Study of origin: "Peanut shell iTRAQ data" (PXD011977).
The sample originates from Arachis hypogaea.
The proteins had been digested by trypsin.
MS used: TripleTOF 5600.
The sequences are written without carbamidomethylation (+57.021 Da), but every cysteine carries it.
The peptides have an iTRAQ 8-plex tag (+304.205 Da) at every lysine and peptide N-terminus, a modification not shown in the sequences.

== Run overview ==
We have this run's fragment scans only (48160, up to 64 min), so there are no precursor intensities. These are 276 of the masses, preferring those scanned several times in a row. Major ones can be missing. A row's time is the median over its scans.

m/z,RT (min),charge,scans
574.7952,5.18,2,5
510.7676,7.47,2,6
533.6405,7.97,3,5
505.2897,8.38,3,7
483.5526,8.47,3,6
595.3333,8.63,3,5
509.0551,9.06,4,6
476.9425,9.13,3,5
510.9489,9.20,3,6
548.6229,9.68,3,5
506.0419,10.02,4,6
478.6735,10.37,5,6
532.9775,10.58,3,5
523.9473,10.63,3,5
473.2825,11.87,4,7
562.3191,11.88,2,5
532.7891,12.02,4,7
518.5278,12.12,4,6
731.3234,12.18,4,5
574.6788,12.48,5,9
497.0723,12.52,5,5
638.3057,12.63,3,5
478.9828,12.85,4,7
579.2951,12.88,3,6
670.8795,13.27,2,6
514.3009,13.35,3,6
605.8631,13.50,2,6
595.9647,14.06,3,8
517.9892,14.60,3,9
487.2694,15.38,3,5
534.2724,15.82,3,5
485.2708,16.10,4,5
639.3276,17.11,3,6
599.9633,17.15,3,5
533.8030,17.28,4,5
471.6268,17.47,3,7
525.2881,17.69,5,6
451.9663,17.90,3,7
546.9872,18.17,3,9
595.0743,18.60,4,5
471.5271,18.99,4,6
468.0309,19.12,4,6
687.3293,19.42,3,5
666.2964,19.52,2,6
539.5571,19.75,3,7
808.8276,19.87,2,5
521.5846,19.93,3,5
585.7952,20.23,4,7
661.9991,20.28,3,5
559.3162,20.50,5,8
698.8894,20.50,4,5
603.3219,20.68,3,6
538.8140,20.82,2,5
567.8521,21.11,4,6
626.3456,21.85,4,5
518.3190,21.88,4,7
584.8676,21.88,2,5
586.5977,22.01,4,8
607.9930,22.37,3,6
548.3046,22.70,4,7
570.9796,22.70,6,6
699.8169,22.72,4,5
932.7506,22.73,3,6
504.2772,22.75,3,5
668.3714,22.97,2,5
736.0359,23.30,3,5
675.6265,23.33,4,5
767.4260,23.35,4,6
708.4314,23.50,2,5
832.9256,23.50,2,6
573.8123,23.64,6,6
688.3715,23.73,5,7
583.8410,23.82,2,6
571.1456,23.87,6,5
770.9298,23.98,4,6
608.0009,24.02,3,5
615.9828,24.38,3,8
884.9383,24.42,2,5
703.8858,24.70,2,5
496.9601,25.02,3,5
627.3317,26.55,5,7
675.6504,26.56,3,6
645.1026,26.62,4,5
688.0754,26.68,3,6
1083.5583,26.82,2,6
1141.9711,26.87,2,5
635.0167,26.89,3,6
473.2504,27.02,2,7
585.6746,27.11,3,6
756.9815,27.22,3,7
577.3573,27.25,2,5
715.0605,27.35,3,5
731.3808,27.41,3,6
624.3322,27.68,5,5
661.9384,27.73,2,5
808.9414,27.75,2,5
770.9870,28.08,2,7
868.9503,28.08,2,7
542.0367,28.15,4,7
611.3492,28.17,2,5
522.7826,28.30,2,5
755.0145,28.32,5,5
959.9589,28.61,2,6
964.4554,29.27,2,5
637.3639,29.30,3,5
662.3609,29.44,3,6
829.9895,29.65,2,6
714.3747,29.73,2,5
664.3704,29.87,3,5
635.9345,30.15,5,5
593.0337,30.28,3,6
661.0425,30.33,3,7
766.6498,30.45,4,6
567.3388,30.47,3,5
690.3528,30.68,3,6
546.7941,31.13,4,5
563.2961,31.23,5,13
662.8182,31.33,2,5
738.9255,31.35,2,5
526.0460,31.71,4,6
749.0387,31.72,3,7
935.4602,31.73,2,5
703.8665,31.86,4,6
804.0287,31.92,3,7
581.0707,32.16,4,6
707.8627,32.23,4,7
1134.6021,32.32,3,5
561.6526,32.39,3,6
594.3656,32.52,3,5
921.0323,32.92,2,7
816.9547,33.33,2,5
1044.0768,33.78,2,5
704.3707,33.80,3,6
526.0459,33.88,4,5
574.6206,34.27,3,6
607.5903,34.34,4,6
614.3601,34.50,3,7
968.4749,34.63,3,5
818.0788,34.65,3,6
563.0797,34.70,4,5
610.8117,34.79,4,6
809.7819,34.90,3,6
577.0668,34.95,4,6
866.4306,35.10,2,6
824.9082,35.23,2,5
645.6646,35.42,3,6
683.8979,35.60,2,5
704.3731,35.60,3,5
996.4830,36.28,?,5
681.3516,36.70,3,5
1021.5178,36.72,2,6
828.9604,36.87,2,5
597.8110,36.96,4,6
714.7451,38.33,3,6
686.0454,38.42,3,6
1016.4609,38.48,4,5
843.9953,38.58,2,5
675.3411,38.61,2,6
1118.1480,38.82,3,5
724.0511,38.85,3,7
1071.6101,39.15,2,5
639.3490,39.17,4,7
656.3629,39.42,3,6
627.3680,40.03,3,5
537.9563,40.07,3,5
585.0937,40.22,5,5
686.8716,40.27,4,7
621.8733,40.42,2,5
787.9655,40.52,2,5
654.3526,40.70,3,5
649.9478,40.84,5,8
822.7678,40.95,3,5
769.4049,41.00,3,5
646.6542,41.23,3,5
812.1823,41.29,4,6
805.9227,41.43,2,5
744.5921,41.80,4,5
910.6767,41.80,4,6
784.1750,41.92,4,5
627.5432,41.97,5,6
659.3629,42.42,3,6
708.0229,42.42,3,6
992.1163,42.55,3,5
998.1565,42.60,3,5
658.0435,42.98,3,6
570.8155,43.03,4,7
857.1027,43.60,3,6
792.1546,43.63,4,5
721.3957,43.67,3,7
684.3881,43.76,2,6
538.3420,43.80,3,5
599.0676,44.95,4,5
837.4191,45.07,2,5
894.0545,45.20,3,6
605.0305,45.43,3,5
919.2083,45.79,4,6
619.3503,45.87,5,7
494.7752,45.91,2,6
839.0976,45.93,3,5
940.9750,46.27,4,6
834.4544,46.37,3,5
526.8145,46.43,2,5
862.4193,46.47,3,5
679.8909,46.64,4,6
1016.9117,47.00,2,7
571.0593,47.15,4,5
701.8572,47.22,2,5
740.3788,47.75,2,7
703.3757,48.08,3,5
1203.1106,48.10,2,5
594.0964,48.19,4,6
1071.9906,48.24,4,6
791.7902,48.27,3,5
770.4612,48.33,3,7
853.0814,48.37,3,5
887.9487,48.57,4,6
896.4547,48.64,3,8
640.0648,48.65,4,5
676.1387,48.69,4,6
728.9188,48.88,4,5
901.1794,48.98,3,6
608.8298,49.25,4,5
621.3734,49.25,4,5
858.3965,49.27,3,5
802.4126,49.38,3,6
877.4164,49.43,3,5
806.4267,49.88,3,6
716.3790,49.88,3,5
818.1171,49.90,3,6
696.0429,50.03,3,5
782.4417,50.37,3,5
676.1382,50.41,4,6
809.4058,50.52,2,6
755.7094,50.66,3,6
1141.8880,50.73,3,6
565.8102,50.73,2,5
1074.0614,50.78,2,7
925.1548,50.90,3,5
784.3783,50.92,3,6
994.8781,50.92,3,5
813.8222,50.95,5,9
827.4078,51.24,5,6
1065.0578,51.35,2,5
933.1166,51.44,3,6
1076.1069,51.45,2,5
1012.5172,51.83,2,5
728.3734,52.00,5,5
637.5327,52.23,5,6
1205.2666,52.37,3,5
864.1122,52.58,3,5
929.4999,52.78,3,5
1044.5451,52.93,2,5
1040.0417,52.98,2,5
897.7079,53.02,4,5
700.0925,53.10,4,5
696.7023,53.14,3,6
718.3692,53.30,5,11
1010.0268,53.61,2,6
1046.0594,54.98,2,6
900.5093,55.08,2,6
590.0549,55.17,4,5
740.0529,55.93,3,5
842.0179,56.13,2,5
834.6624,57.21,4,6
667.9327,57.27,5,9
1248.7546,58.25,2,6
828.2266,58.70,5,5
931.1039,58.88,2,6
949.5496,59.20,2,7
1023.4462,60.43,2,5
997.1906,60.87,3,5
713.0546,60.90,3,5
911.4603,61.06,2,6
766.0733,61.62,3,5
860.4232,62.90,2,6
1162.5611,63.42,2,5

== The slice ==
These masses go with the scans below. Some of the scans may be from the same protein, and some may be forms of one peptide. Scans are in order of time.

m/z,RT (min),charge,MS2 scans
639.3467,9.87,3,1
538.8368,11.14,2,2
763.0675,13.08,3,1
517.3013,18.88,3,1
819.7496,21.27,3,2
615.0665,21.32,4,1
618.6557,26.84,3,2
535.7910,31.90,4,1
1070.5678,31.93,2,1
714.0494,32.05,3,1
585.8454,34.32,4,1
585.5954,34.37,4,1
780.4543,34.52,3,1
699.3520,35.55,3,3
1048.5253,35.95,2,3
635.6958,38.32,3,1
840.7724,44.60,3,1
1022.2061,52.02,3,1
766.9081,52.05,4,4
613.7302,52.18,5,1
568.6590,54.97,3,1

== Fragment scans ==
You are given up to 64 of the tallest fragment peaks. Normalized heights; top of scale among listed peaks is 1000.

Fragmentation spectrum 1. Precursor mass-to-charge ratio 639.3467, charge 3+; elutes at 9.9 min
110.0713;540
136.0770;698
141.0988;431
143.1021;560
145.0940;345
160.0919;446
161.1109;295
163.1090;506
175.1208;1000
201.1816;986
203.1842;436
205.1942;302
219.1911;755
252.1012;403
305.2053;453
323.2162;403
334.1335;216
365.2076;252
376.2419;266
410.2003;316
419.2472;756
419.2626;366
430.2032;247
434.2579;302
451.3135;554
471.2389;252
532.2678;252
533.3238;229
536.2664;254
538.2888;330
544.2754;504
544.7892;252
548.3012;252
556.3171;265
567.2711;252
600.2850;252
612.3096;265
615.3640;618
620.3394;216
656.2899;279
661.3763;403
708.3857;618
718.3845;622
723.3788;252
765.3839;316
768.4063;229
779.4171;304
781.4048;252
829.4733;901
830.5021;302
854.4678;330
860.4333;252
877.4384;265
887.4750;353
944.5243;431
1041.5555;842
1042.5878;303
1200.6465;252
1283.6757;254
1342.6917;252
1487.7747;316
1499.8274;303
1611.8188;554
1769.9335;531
Match: NHYRPDLTNAALAR
ID confidence: secure, 99%
Assignments:
H immonium	110.07
Y immonium	136.08
y1	175.12
b1	419.26
b6²⁺	544.28
b2	556.32
y6	615.36
b9²⁺	708.39
b11²⁺	779.42
y8	829.47
y9	944.52
y10	1041.56
b7	1200.65
b8-H2O	1283.68

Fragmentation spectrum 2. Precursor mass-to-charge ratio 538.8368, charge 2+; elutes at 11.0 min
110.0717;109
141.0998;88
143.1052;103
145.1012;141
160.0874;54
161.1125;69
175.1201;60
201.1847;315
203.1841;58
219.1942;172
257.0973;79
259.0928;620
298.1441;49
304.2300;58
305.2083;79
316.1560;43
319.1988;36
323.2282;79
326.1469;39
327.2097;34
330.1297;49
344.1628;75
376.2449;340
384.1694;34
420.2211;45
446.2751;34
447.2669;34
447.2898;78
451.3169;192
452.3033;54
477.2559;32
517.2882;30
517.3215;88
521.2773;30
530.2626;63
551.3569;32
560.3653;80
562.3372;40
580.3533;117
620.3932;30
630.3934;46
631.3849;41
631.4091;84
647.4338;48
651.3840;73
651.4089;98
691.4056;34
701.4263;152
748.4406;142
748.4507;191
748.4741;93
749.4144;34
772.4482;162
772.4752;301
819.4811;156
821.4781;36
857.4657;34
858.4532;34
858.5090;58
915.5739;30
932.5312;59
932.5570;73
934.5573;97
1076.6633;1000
Match: AAIAIGTR
ID confidence: favoured, 65%
Assignments:
y1	175.12
y3-NH3	316.16
b1	376.24
y4	446.28
b2	447.29
b3	560.37
y6	630.39
b4	631.41
y7	701.43

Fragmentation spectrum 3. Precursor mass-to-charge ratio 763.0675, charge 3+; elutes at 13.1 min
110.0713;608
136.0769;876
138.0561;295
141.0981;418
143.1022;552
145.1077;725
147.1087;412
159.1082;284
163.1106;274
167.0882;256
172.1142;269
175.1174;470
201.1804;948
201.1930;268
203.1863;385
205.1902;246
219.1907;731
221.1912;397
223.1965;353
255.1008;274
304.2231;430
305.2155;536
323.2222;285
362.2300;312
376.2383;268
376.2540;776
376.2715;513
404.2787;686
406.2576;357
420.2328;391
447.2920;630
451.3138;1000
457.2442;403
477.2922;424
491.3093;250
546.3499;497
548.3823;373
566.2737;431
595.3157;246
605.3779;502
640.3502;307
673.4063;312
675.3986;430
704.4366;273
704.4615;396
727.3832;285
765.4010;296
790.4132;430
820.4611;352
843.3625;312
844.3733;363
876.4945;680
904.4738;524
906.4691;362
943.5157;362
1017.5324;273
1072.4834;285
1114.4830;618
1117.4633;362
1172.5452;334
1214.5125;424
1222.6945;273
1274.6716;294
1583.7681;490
Match: AAVEDNLAEGHGDVGPK
ID confidence: secure, 99%
Assignments:
H immonium	110.07
intact tag	305.22
b1	376.25
b2	447.29
y1	451.31
b3	546.35
b4	675.40
y4	704.46
b5	790.41
y6	876.49
b6	904.47
b7	1017.53
b10	1274.67
b13	1583.77

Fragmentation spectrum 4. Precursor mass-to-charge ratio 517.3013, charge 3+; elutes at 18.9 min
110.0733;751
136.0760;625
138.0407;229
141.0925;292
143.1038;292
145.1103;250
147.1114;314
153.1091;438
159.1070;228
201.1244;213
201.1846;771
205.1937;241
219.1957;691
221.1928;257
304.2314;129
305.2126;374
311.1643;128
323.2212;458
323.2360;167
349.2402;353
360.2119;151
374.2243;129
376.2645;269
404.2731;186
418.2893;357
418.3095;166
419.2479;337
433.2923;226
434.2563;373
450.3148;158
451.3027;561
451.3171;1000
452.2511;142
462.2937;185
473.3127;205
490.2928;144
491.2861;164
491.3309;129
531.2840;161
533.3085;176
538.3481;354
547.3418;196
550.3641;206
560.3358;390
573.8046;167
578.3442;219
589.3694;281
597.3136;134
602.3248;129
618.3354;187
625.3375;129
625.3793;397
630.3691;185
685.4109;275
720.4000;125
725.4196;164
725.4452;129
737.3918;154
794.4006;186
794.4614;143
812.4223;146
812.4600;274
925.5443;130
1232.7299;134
Match: VSSFSISSK
ID confidence: secure, 99%
Assignments:
intact tag	305.21
b1	404.27
y1	451.32
y2	538.35
b3-H2O	560.34
b3	578.34
y3	625.38
b4	725.42
b5	812.46
b6	925.54

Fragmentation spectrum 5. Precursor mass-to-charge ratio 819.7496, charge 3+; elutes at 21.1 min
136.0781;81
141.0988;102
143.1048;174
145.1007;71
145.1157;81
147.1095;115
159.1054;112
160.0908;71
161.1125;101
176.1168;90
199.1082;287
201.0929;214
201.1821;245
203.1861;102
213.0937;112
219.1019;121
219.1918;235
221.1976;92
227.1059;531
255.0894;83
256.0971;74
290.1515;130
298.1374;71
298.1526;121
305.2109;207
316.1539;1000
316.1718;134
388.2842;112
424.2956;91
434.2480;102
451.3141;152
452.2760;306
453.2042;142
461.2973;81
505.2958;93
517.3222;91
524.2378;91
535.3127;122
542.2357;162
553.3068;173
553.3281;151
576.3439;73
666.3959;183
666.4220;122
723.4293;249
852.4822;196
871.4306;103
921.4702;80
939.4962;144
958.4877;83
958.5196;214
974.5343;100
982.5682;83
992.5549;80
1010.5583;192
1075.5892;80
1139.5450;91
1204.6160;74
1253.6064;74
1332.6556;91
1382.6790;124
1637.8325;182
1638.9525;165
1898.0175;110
Match: FTLGESAENETKPEPEA
ID confidence: secure, 99%
Assignments:
y2	219.10
y3-H2O	298.14
intact tag	305.21
y3	316.15
b1	452.28
y5-H2O	524.24
b2-H2O	535.31
y5	542.24
b2	553.33
b3	666.42
b4	723.43
b5	852.48
b6	939.50
b12²⁺	958.52
y6	974.53
b7-H2O	992.55
b7	1010.56
y7	1075.59
y8	1204.62
b9	1253.61
b10	1382.68
b12-H2O	1898.02

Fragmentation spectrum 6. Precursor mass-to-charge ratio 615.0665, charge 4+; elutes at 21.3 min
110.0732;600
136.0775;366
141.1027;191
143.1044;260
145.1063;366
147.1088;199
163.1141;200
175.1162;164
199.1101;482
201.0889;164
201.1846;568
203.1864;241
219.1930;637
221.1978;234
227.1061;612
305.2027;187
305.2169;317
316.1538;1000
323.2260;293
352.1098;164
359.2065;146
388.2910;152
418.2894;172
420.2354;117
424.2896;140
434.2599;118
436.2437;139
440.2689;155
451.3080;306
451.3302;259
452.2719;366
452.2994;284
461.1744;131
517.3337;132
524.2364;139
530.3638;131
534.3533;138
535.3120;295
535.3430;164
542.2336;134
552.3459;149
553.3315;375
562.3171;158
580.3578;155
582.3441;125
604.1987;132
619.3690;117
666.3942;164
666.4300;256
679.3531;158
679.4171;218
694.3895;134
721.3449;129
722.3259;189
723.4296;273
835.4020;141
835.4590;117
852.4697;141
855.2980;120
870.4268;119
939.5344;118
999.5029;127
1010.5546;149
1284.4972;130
Same neutral mass as scan 5, in a different charge state and at about the same time. The peaks in common include scan 5's b2, b4, b5, b7 and y3.
Match: FTLGESAENETKPEPEA
ID confidence: probable, 90%
Assignments:
y2-H2O	201.09
intact tag	305.22
y3	316.15
a1	424.29
y5-H2O	524.24
b2-H2O	535.31
b2	553.33
b4	723.43
b5	852.47
b7	1010.55

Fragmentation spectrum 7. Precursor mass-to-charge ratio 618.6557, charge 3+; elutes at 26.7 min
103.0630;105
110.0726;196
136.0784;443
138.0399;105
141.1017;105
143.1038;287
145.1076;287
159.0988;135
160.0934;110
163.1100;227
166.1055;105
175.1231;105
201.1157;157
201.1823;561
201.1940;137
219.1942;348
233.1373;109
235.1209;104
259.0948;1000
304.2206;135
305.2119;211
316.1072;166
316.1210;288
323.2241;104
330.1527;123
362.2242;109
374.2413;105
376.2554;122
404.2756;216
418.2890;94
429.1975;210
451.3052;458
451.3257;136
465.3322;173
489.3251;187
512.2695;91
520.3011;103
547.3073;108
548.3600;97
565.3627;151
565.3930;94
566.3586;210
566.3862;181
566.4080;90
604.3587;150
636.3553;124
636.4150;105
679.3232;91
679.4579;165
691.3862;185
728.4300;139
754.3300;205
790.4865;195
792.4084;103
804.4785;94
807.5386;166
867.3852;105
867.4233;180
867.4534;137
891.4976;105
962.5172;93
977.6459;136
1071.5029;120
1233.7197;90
Match: SCSDLFGFANK
ID confidence: probable, 90%
Assignments:
intact tag	305.21
y1	451.33
y2	565.36
b4	754.33
b5	867.42
b7	1071.50

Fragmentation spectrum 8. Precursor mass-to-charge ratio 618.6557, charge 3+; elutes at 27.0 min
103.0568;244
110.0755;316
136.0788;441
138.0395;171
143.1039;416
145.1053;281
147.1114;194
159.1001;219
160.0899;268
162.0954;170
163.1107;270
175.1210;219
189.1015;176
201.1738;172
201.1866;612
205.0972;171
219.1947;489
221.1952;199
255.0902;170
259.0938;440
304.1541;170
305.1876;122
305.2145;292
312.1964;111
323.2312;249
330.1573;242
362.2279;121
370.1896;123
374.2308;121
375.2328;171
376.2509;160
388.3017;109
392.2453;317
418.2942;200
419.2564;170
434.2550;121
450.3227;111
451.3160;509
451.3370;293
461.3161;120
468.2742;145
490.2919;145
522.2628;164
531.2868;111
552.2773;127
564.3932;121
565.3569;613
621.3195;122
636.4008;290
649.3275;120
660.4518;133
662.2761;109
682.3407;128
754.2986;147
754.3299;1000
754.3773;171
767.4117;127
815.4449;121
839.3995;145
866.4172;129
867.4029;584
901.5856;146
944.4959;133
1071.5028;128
The same precursor as scan 7 and at about the same time. Shared peaks include that scan's b4, b7, y1 and y2.
Match: SCSDLFGFANK
ID confidence: secure, 99%
Assignments:
b1	392.25
y1	451.32
b2	552.28
y2	565.36
y3	636.40
b4	754.33
b5	867.40
b7	1071.50

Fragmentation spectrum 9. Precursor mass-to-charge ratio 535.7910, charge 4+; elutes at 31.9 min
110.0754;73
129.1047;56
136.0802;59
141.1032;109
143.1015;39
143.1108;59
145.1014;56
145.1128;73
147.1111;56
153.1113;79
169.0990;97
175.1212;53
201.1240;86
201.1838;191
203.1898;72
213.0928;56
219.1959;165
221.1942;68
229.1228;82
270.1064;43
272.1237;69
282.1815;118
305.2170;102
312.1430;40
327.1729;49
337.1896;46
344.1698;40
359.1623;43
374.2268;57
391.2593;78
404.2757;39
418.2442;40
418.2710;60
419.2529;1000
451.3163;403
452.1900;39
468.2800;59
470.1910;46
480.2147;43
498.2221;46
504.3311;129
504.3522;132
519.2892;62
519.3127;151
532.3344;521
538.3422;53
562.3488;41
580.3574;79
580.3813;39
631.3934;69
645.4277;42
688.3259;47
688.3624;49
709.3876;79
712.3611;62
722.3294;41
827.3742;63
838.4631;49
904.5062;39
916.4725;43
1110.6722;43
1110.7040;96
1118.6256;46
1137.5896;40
Match: NIVESGVDLAEEEK
ID confidence: probable, 90%
Assignments:
internal-GVD	272.12
a1	391.26
b1	419.25
y1	451.32
b2	532.33
y2-H2O	562.35
y2	580.36
b6	904.51
y7	1137.59

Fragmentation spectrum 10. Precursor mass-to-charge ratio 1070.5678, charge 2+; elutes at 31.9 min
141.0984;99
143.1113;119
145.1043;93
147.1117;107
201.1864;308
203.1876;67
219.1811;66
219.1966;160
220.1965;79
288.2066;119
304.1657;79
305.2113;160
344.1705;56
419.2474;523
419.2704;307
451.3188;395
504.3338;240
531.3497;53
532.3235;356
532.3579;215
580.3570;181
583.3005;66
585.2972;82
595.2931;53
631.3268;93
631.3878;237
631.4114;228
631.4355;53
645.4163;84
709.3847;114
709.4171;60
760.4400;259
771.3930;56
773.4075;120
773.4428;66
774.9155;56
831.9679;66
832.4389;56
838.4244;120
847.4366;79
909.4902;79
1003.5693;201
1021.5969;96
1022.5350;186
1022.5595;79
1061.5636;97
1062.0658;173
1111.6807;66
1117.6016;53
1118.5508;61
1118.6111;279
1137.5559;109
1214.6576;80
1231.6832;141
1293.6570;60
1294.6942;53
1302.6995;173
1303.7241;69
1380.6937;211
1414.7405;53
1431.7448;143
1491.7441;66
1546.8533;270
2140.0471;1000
The same neutral mass as scan 9, at another charge and at about the same time. The peaks in common include scan 9's b1, y1 and y2.
Match: NIVESGVDLAEEEK
ID confidence: secure, 99%
Assignments:
intact tag	305.21
b1	419.25
y1	451.32
y2	580.36
b3	631.41
y3	709.42
b4	760.44
y5	909.49
b7	1003.57
y6	1022.56
precursor-H2O²⁺	1061.56
precursor-NH3²⁺	1062.07
b8	1118.61
b9-NH3	1214.66
b9	1231.68
b10	1302.70
y10	1380.69
b11-NH3	1414.74
b11	1431.74
y11-H2O	1491.74

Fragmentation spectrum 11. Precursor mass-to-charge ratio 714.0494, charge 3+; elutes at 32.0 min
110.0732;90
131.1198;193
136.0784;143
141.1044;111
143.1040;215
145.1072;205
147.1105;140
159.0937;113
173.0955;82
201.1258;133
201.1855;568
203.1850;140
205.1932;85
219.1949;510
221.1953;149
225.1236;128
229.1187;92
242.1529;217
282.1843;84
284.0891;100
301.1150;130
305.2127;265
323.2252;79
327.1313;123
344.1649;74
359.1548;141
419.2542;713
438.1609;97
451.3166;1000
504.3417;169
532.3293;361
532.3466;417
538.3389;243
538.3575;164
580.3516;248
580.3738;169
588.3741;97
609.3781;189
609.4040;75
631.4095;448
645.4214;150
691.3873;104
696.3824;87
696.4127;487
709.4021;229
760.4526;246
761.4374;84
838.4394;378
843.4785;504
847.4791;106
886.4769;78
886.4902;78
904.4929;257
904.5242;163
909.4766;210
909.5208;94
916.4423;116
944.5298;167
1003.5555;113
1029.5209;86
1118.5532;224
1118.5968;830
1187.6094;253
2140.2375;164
The same neutral mass as scan 10, at another charge and at about the same time. The peaks in common include that scan's b3, b4, b7, b8, y1, y2, y3 and y5.
Match: NIVESGVDLAEEEK
ID confidence: secure, 99%
Assignments:
intact tag	305.21
internal-SGVD	359.15
b1	419.25
y1	451.32
a2	504.34
b2	532.35
y2	580.35
b3	631.41
y3-H2O	691.39
y3	709.40
b4	760.45
y4	838.44
b5	847.48
b6-H2O	886.49
b6	904.49
y5	909.48
b7	1003.56
b8	1118.60

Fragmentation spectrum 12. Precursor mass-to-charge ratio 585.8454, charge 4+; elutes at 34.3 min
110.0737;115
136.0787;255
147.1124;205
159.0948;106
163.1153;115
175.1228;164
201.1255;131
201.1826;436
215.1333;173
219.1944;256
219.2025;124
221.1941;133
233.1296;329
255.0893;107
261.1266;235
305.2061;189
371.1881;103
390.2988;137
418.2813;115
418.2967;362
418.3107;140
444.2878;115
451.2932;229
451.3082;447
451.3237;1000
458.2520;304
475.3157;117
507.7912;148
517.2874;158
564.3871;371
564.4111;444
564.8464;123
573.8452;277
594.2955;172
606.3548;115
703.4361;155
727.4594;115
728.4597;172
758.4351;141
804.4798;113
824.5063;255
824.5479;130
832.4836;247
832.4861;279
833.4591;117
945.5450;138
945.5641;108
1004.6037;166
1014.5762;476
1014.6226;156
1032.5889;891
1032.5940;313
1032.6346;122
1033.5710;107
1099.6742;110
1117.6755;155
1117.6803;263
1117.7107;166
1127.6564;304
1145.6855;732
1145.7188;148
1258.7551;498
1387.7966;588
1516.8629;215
Match: RLEELSLLEQPYIK as its M+1 isotope
ID confidence: secure, 99%
Assignments:
internal-LEQ	371.19
y1	451.32
b6-H2O²⁺	507.79
y2	564.41
b3	703.44
y3	727.46
y3 M+1	728.46
b10²⁺	758.44
a4	804.48
y4	824.51
b4	832.48
b5	945.56
a6	1004.60
b6-H2O	1014.58
b6	1032.59
a7	1117.68
b7-H2O	1127.66
b7	1145.69
b8	1258.76
b9	1387.80

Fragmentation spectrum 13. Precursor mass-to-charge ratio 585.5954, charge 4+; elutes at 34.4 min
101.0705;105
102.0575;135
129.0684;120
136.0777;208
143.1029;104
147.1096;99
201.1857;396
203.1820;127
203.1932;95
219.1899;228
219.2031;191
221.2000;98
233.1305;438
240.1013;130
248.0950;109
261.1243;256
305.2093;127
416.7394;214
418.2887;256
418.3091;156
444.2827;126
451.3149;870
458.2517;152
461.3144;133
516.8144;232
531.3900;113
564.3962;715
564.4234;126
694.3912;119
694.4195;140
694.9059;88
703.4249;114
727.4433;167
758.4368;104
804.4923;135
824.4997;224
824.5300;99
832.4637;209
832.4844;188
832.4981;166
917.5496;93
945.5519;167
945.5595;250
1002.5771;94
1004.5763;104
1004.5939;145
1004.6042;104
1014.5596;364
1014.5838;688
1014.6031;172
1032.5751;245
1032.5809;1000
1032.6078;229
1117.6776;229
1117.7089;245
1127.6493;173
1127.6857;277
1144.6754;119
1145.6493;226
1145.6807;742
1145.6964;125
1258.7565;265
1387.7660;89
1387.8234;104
Match: RLEELSLLEQPYIK
ID confidence: secure, 99%
Assignments:
Q immonium	101.07
Y immonium	136.08
b4²⁺	416.74
y1	451.31
b1	461.31
y2	564.40
b9²⁺	694.42
b10²⁺	758.44
a4	804.49
y4	824.53
b4	832.48
b5	945.56
a6	1004.60
b6-H2O	1014.58
b6	1032.61
b7-H2O	1127.69
b7	1145.68
b8	1258.76
b9	1387.82

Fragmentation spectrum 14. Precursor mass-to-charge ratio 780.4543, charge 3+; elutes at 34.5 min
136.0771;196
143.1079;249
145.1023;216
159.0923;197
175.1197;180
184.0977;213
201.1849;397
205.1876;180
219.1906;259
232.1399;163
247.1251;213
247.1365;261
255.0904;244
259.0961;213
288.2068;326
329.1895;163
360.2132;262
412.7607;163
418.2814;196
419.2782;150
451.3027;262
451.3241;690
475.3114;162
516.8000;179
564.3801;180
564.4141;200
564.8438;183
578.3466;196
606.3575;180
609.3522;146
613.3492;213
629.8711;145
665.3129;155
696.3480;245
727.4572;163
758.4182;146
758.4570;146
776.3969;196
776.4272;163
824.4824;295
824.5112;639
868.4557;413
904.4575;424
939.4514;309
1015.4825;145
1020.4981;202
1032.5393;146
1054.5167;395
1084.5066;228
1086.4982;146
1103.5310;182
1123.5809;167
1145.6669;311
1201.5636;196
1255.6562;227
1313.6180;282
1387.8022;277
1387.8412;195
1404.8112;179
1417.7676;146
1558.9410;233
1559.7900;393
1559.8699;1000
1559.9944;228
The same neutral mass as scan 13, at another charge and at about the same time. Shared peaks include that scan's b7, b9 and y4.
Match: RLEELSLLEQPYIK
ID confidence: probable, 90%
Assignments:
Y immonium	136.08
y4²⁺	412.76
b6²⁺	516.80
y3	727.46
y4	824.51
b7	1145.67
b9	1387.80
Probable second peptide in the scan: LGMFDGEPSAQQYGNLGPR/3 at m/z 781.05, with y1 175.12, y3 329.19, b2 475.31, b3 606.36, y7 776.40, y8 904.46, b7 1054.52

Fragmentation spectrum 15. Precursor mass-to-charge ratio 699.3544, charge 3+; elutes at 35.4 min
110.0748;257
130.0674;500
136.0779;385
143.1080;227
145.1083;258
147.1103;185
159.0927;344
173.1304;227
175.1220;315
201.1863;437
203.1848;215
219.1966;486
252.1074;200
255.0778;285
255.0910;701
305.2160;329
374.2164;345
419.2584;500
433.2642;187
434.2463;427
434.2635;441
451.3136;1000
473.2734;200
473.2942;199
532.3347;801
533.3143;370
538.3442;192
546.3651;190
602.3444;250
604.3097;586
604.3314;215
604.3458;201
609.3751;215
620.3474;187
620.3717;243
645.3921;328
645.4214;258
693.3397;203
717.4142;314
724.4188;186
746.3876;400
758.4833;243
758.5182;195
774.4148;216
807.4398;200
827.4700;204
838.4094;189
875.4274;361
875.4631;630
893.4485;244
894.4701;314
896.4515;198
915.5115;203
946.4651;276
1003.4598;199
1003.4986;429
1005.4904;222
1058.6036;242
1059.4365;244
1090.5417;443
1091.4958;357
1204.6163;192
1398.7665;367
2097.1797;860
Match: EVSWSISGDNLMVQAR
ID confidence: secure, 99%
Assignments:
W immonium	159.09
y1	175.12
intact tag	305.22
y3	374.22
b1	434.26
y4	473.29
b2	533.31
b3-H2O	602.34
y5	604.33
b3	620.35
y6	717.41
b5-H2O	875.46
y8	946.47
y9	1003.50
y10	1090.54

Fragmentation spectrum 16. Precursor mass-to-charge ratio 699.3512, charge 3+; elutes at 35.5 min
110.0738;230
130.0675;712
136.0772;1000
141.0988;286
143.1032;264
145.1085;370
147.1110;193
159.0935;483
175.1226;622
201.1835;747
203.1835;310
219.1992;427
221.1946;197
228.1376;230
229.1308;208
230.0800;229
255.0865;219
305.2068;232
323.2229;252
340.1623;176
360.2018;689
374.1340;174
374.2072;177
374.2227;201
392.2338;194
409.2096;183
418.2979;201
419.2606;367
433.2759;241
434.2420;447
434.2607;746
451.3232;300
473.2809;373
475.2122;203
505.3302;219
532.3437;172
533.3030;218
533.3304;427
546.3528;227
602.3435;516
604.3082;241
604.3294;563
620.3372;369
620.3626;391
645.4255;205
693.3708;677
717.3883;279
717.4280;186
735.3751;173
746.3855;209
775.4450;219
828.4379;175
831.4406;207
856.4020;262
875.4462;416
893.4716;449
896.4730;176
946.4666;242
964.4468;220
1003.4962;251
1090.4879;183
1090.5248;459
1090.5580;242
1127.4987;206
The same precursor as scan 15 and at about the same time. Shared peaks include that scan's b1, b3, y3, y5, y8, y9 and y10.
Match: EVSWSISGDNLMVQAR
ID confidence: secure, 99%
Assignments:
W immonium	159.09
y2-NH3	229.13
y3	374.21
b1	434.26
y4	473.28
a2	505.33
b2	533.33
b3-H2O	602.34
y5	604.33
b3	620.36
precursor-H2O³⁺	693.37
y7	831.44
b5-H2O	875.45
b5	893.47
y8	946.47
y9	1003.50
y10	1090.52

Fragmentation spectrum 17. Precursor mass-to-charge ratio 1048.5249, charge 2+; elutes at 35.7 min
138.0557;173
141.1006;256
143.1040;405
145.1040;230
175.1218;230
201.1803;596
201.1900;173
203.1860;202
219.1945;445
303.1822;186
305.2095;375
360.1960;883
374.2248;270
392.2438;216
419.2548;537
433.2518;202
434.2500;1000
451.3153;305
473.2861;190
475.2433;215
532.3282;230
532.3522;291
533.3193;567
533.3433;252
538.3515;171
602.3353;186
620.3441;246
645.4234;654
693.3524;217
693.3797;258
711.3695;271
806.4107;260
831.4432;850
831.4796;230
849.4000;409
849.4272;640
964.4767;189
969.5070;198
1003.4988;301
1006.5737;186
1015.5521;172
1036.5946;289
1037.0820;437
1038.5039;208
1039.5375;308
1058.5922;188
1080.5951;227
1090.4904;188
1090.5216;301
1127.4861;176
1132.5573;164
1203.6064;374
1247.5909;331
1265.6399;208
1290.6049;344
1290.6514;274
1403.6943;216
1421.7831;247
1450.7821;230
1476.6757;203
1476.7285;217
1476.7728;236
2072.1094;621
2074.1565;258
The same neutral mass as scan 16, at another charge and at about the same time. Recurring here: that scan's b1, b2, y4, y7, y9 and y10.
Match: EVSWSISGDNLMVQAR
ID confidence: secure, 99%
Assignments:
y1	175.12
intact tag	305.21
b1	434.25
y4	473.29
b2	533.32
b3-H2O	602.34
b3	620.34
y7	831.44
y9	1003.50
precursor-H2O²⁺	1039.54
y10	1090.52
y11	1203.61
b9	1265.64
y12	1290.65
y13	1476.73

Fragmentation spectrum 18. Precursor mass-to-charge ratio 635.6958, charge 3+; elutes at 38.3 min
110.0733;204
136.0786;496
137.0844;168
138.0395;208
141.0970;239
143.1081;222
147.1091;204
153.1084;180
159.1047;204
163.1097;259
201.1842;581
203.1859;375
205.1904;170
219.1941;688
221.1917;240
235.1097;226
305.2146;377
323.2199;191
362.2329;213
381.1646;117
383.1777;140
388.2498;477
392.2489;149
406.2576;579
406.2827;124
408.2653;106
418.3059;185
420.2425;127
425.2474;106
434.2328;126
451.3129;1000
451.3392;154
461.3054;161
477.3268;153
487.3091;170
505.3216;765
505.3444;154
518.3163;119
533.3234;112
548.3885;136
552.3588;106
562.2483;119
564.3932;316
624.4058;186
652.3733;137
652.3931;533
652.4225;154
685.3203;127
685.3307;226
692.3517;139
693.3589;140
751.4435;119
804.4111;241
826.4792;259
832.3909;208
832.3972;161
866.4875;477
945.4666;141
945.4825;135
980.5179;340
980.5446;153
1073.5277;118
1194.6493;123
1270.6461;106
Match: TVFVDNVDFLK
ID confidence: secure, 99%
Assignments:
b1	406.26
y1	451.31
a2	477.33
b2-H2O	487.31
b2	505.32
y2	564.39
a3	624.41
b3	652.39
y4	826.48
b5	866.49
b6	980.54
b8	1194.65

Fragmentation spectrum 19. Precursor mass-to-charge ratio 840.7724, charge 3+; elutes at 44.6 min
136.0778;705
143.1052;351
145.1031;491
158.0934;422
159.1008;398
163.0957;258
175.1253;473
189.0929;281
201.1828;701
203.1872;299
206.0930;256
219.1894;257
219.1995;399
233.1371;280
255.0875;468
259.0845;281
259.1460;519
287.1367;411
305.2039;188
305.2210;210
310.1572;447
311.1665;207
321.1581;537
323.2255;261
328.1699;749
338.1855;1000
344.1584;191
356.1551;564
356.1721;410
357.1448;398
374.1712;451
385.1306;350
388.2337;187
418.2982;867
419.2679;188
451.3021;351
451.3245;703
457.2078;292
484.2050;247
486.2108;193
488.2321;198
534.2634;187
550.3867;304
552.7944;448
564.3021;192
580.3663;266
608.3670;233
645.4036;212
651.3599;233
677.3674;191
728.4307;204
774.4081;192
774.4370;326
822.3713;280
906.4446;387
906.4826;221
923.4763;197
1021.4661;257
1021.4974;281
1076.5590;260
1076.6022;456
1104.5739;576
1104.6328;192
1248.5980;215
Match: LPGSDVAAGSINLN[Deamidated]GTLTMEVR
ID confidence: uncertain, 50%
Assignments:
y1-NH3	158.09
b1	418.30
y4	534.26
b5	774.44
y8	906.48
y9	1021.50

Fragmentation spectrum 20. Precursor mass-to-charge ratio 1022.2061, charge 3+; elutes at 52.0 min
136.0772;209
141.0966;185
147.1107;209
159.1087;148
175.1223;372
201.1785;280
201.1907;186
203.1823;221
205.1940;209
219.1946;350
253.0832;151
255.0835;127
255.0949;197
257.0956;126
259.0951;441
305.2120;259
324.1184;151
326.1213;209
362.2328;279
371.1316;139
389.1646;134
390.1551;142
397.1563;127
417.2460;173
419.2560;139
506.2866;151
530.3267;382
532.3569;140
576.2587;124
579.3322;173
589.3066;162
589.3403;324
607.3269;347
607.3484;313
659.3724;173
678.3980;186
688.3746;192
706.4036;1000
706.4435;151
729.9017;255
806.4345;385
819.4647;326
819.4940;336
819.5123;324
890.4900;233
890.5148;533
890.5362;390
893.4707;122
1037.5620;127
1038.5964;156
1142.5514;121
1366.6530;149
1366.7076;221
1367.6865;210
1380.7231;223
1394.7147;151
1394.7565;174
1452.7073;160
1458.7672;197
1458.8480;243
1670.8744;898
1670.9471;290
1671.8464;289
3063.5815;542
Match: GGSTVIAFIEDPDGYKFELLER
ID confidence: secure, 99%
Assignments:
Y immonium	136.08
y1	175.12
intact tag	305.21
b1	362.23
y3	417.25
b2	419.26
b3	506.29
y4	530.33
b4	607.33
y5	659.37
b5	706.40
y6	806.43
b6	819.49
b7	890.51
y12²⁺	893.47
b11	1394.76
y9	1458.85
y11	1670.87

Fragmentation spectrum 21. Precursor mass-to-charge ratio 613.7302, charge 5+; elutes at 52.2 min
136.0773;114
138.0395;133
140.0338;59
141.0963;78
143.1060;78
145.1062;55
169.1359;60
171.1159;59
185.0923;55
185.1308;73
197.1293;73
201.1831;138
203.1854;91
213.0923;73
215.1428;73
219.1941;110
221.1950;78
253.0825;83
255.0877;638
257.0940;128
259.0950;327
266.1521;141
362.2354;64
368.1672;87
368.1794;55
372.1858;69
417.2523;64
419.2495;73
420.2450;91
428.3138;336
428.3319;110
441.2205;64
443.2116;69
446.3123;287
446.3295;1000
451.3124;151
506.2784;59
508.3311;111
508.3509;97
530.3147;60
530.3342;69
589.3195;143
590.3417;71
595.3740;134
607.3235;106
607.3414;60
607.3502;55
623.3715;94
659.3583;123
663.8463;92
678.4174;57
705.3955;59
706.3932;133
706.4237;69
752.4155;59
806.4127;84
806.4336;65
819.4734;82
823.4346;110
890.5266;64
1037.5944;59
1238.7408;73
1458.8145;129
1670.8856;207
Same neutral mass as scan 20, in a different charge state and at about the same time. The peaks in common include that scan's b3, b4, b5, b7, y3, y4, y6 and y11.
Match: GGSTVIAFIEDPDGYKFELLER
ID confidence: secure, 99%
Assignments:
Y immonium	136.08
b1	362.24
y3	417.25
b2	419.25
b3	506.28
y4	530.33
b4-H2O	589.32
b4	607.34
b5	706.39
y6	806.43
b6	819.47
b7	890.53
b8	1037.59
y7	1238.74
y9	1458.81
y11	1670.89

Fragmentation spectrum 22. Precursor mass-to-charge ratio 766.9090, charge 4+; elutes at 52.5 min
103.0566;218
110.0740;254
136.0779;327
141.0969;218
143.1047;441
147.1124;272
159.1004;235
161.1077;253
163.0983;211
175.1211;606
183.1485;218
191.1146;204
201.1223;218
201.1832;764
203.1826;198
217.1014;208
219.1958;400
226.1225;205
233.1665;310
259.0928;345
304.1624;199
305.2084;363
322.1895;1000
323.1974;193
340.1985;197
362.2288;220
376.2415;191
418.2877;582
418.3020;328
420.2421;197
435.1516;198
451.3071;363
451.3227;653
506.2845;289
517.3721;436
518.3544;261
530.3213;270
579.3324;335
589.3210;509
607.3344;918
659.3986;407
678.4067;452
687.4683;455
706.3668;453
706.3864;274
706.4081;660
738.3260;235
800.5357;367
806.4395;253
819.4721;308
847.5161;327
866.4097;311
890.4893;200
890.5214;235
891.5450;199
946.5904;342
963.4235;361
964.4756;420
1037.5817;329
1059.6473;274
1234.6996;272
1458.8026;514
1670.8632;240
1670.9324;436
Same neutral mass as scan 21, in a different charge state and at about the same time. Shared peaks include scan 21's b4, b5, b6, b7, b8, y4, y6 and y9.
Match: GGSTVIAFIEDPDGYKFELLER
ID confidence: secure, 99%
Assignments:
Y immonium	136.08
y1	175.12
y2	304.16
b1	362.23
b3	506.28
y4	530.32
b4-H2O	589.32
b4	607.33
a5	678.41
b5	706.41
y6	806.44
b6	819.47
b7	890.52
b8	1037.58
y9	1458.80
y11	1670.93

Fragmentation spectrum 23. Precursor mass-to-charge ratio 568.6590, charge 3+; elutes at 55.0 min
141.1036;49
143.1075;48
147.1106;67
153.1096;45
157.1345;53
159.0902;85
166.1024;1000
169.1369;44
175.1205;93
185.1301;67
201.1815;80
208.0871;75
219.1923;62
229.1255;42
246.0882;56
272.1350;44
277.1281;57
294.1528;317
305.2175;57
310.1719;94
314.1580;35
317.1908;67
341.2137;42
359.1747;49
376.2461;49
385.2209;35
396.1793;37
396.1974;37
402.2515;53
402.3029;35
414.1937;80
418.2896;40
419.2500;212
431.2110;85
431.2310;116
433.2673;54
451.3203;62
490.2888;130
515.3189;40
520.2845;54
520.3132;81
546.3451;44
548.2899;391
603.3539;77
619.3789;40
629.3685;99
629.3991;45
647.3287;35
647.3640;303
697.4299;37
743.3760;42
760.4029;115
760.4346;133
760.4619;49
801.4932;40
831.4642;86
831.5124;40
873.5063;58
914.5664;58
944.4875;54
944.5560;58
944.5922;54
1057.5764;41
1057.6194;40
Match: NEVIALMNLLNR
ID confidence: secure, 99%
Assignments:
y1	175.12
y2-NH3	272.14
internal-LMN	359.17
y3-NH3	385.22
y3	402.25
b1	419.25
a2	520.31
b2	548.29
a3	619.38
y5	629.37
b3	647.36
y6-NH3	743.38
y6	760.40
b4	760.46
y7	873.51
b6	944.56
y9	1057.62

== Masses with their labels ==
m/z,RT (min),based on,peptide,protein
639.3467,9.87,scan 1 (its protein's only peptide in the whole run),NHYRPDLTNAALAR,60S ribosomal protein (A0A444XCX8) (rests on one peptide)
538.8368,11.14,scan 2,AAIAIGTR (uncertain),"Peptidase A1 domain-containing protein (A0A445CNK3), if the peptide is right"
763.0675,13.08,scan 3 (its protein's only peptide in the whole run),AAVEDNLAEGHGDVGPK,Malic enzyme (A0A445ADN6) (rests on one peptide)
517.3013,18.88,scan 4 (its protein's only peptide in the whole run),VSSFSISSK,Uncharacterized protein (A0A445BSA2) (rests on one peptide)
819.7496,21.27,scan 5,FTLGESAENETKPEPEA,EFTS
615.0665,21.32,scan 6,FTLGESAENETKPEPEA,EFTS
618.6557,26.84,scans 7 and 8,SCSDLFGFANK,Peptidase A1 domain-containing protein (A0A445CNK3)
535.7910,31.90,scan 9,NIVESGVDLAEEEK,EFTS
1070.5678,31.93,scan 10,NIVESGVDLAEEEK,EFTS
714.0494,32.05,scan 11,NIVESGVDLAEEEK,EFTS
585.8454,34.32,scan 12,RLEELSLLEQPYIK as its M+1 isotope,EFTS
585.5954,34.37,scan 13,RLEELSLLEQPYIK,EFTS
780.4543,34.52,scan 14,RLEELSLLEQPYIK,EFTS
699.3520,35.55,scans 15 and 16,EVSWSISGDNLMVQAR,Peptidase A1 domain-containing protein (A0A445CNK3)
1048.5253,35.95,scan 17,EVSWSISGDNLMVQAR,Peptidase A1 domain-containing protein (A0A445CNK3)
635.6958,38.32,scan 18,TVFVDNVDFLK,lactoylglutathione lyase (A0A445DY22)
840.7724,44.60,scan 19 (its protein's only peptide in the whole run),LPGSDVAAGSINLN[Deamidated]GTLTMEVR (only a guess),"HMA domain-containing protein (A0A445DML3), if the peptide is right (rests on one peptide)"
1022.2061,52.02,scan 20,GGSTVIAFIEDPDGYKFELLER,lactoylglutathione lyase (A0A445DY22)
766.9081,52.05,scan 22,GGSTVIAFIEDPDGYKFELLER,lactoylglutathione lyase (A0A445DY22)
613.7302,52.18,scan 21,GGSTVIAFIEDPDGYKFELLER,lactoylglutathione lyase (A0A445DY22)
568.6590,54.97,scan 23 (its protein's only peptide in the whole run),NEVIALMNLLNR,Endoplasmic reticulum oxidoreductin (A0A445CVE9) (rests on one peptide)

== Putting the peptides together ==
- Scans 5, 6, 9, 10, 11, 12, 13 and 14: 3 peptides of Elongation factor Ts, mitochondrial (EFTS, A0A444YZQ9). These scans cover residues 578-591, 902-915 and 1185-1201 of its 1201 residues.
- Scans 7, 8, 15, 16 and 17: 2 peptides of Peptidase A1 domain-containing protein (Ahy_A06g027417, A0A445CNK3). These scans cover residues 373-388 and 440-450 of its 451 residues. Scan 2 may belong here too.
- Scans 18, 20, 21 and 22: 2 peptides of lactoylglutathione lyase (Ahy_A03g014445, A0A445DY22). These scans cover residues 208-229 and 354-364 of its 367 residues.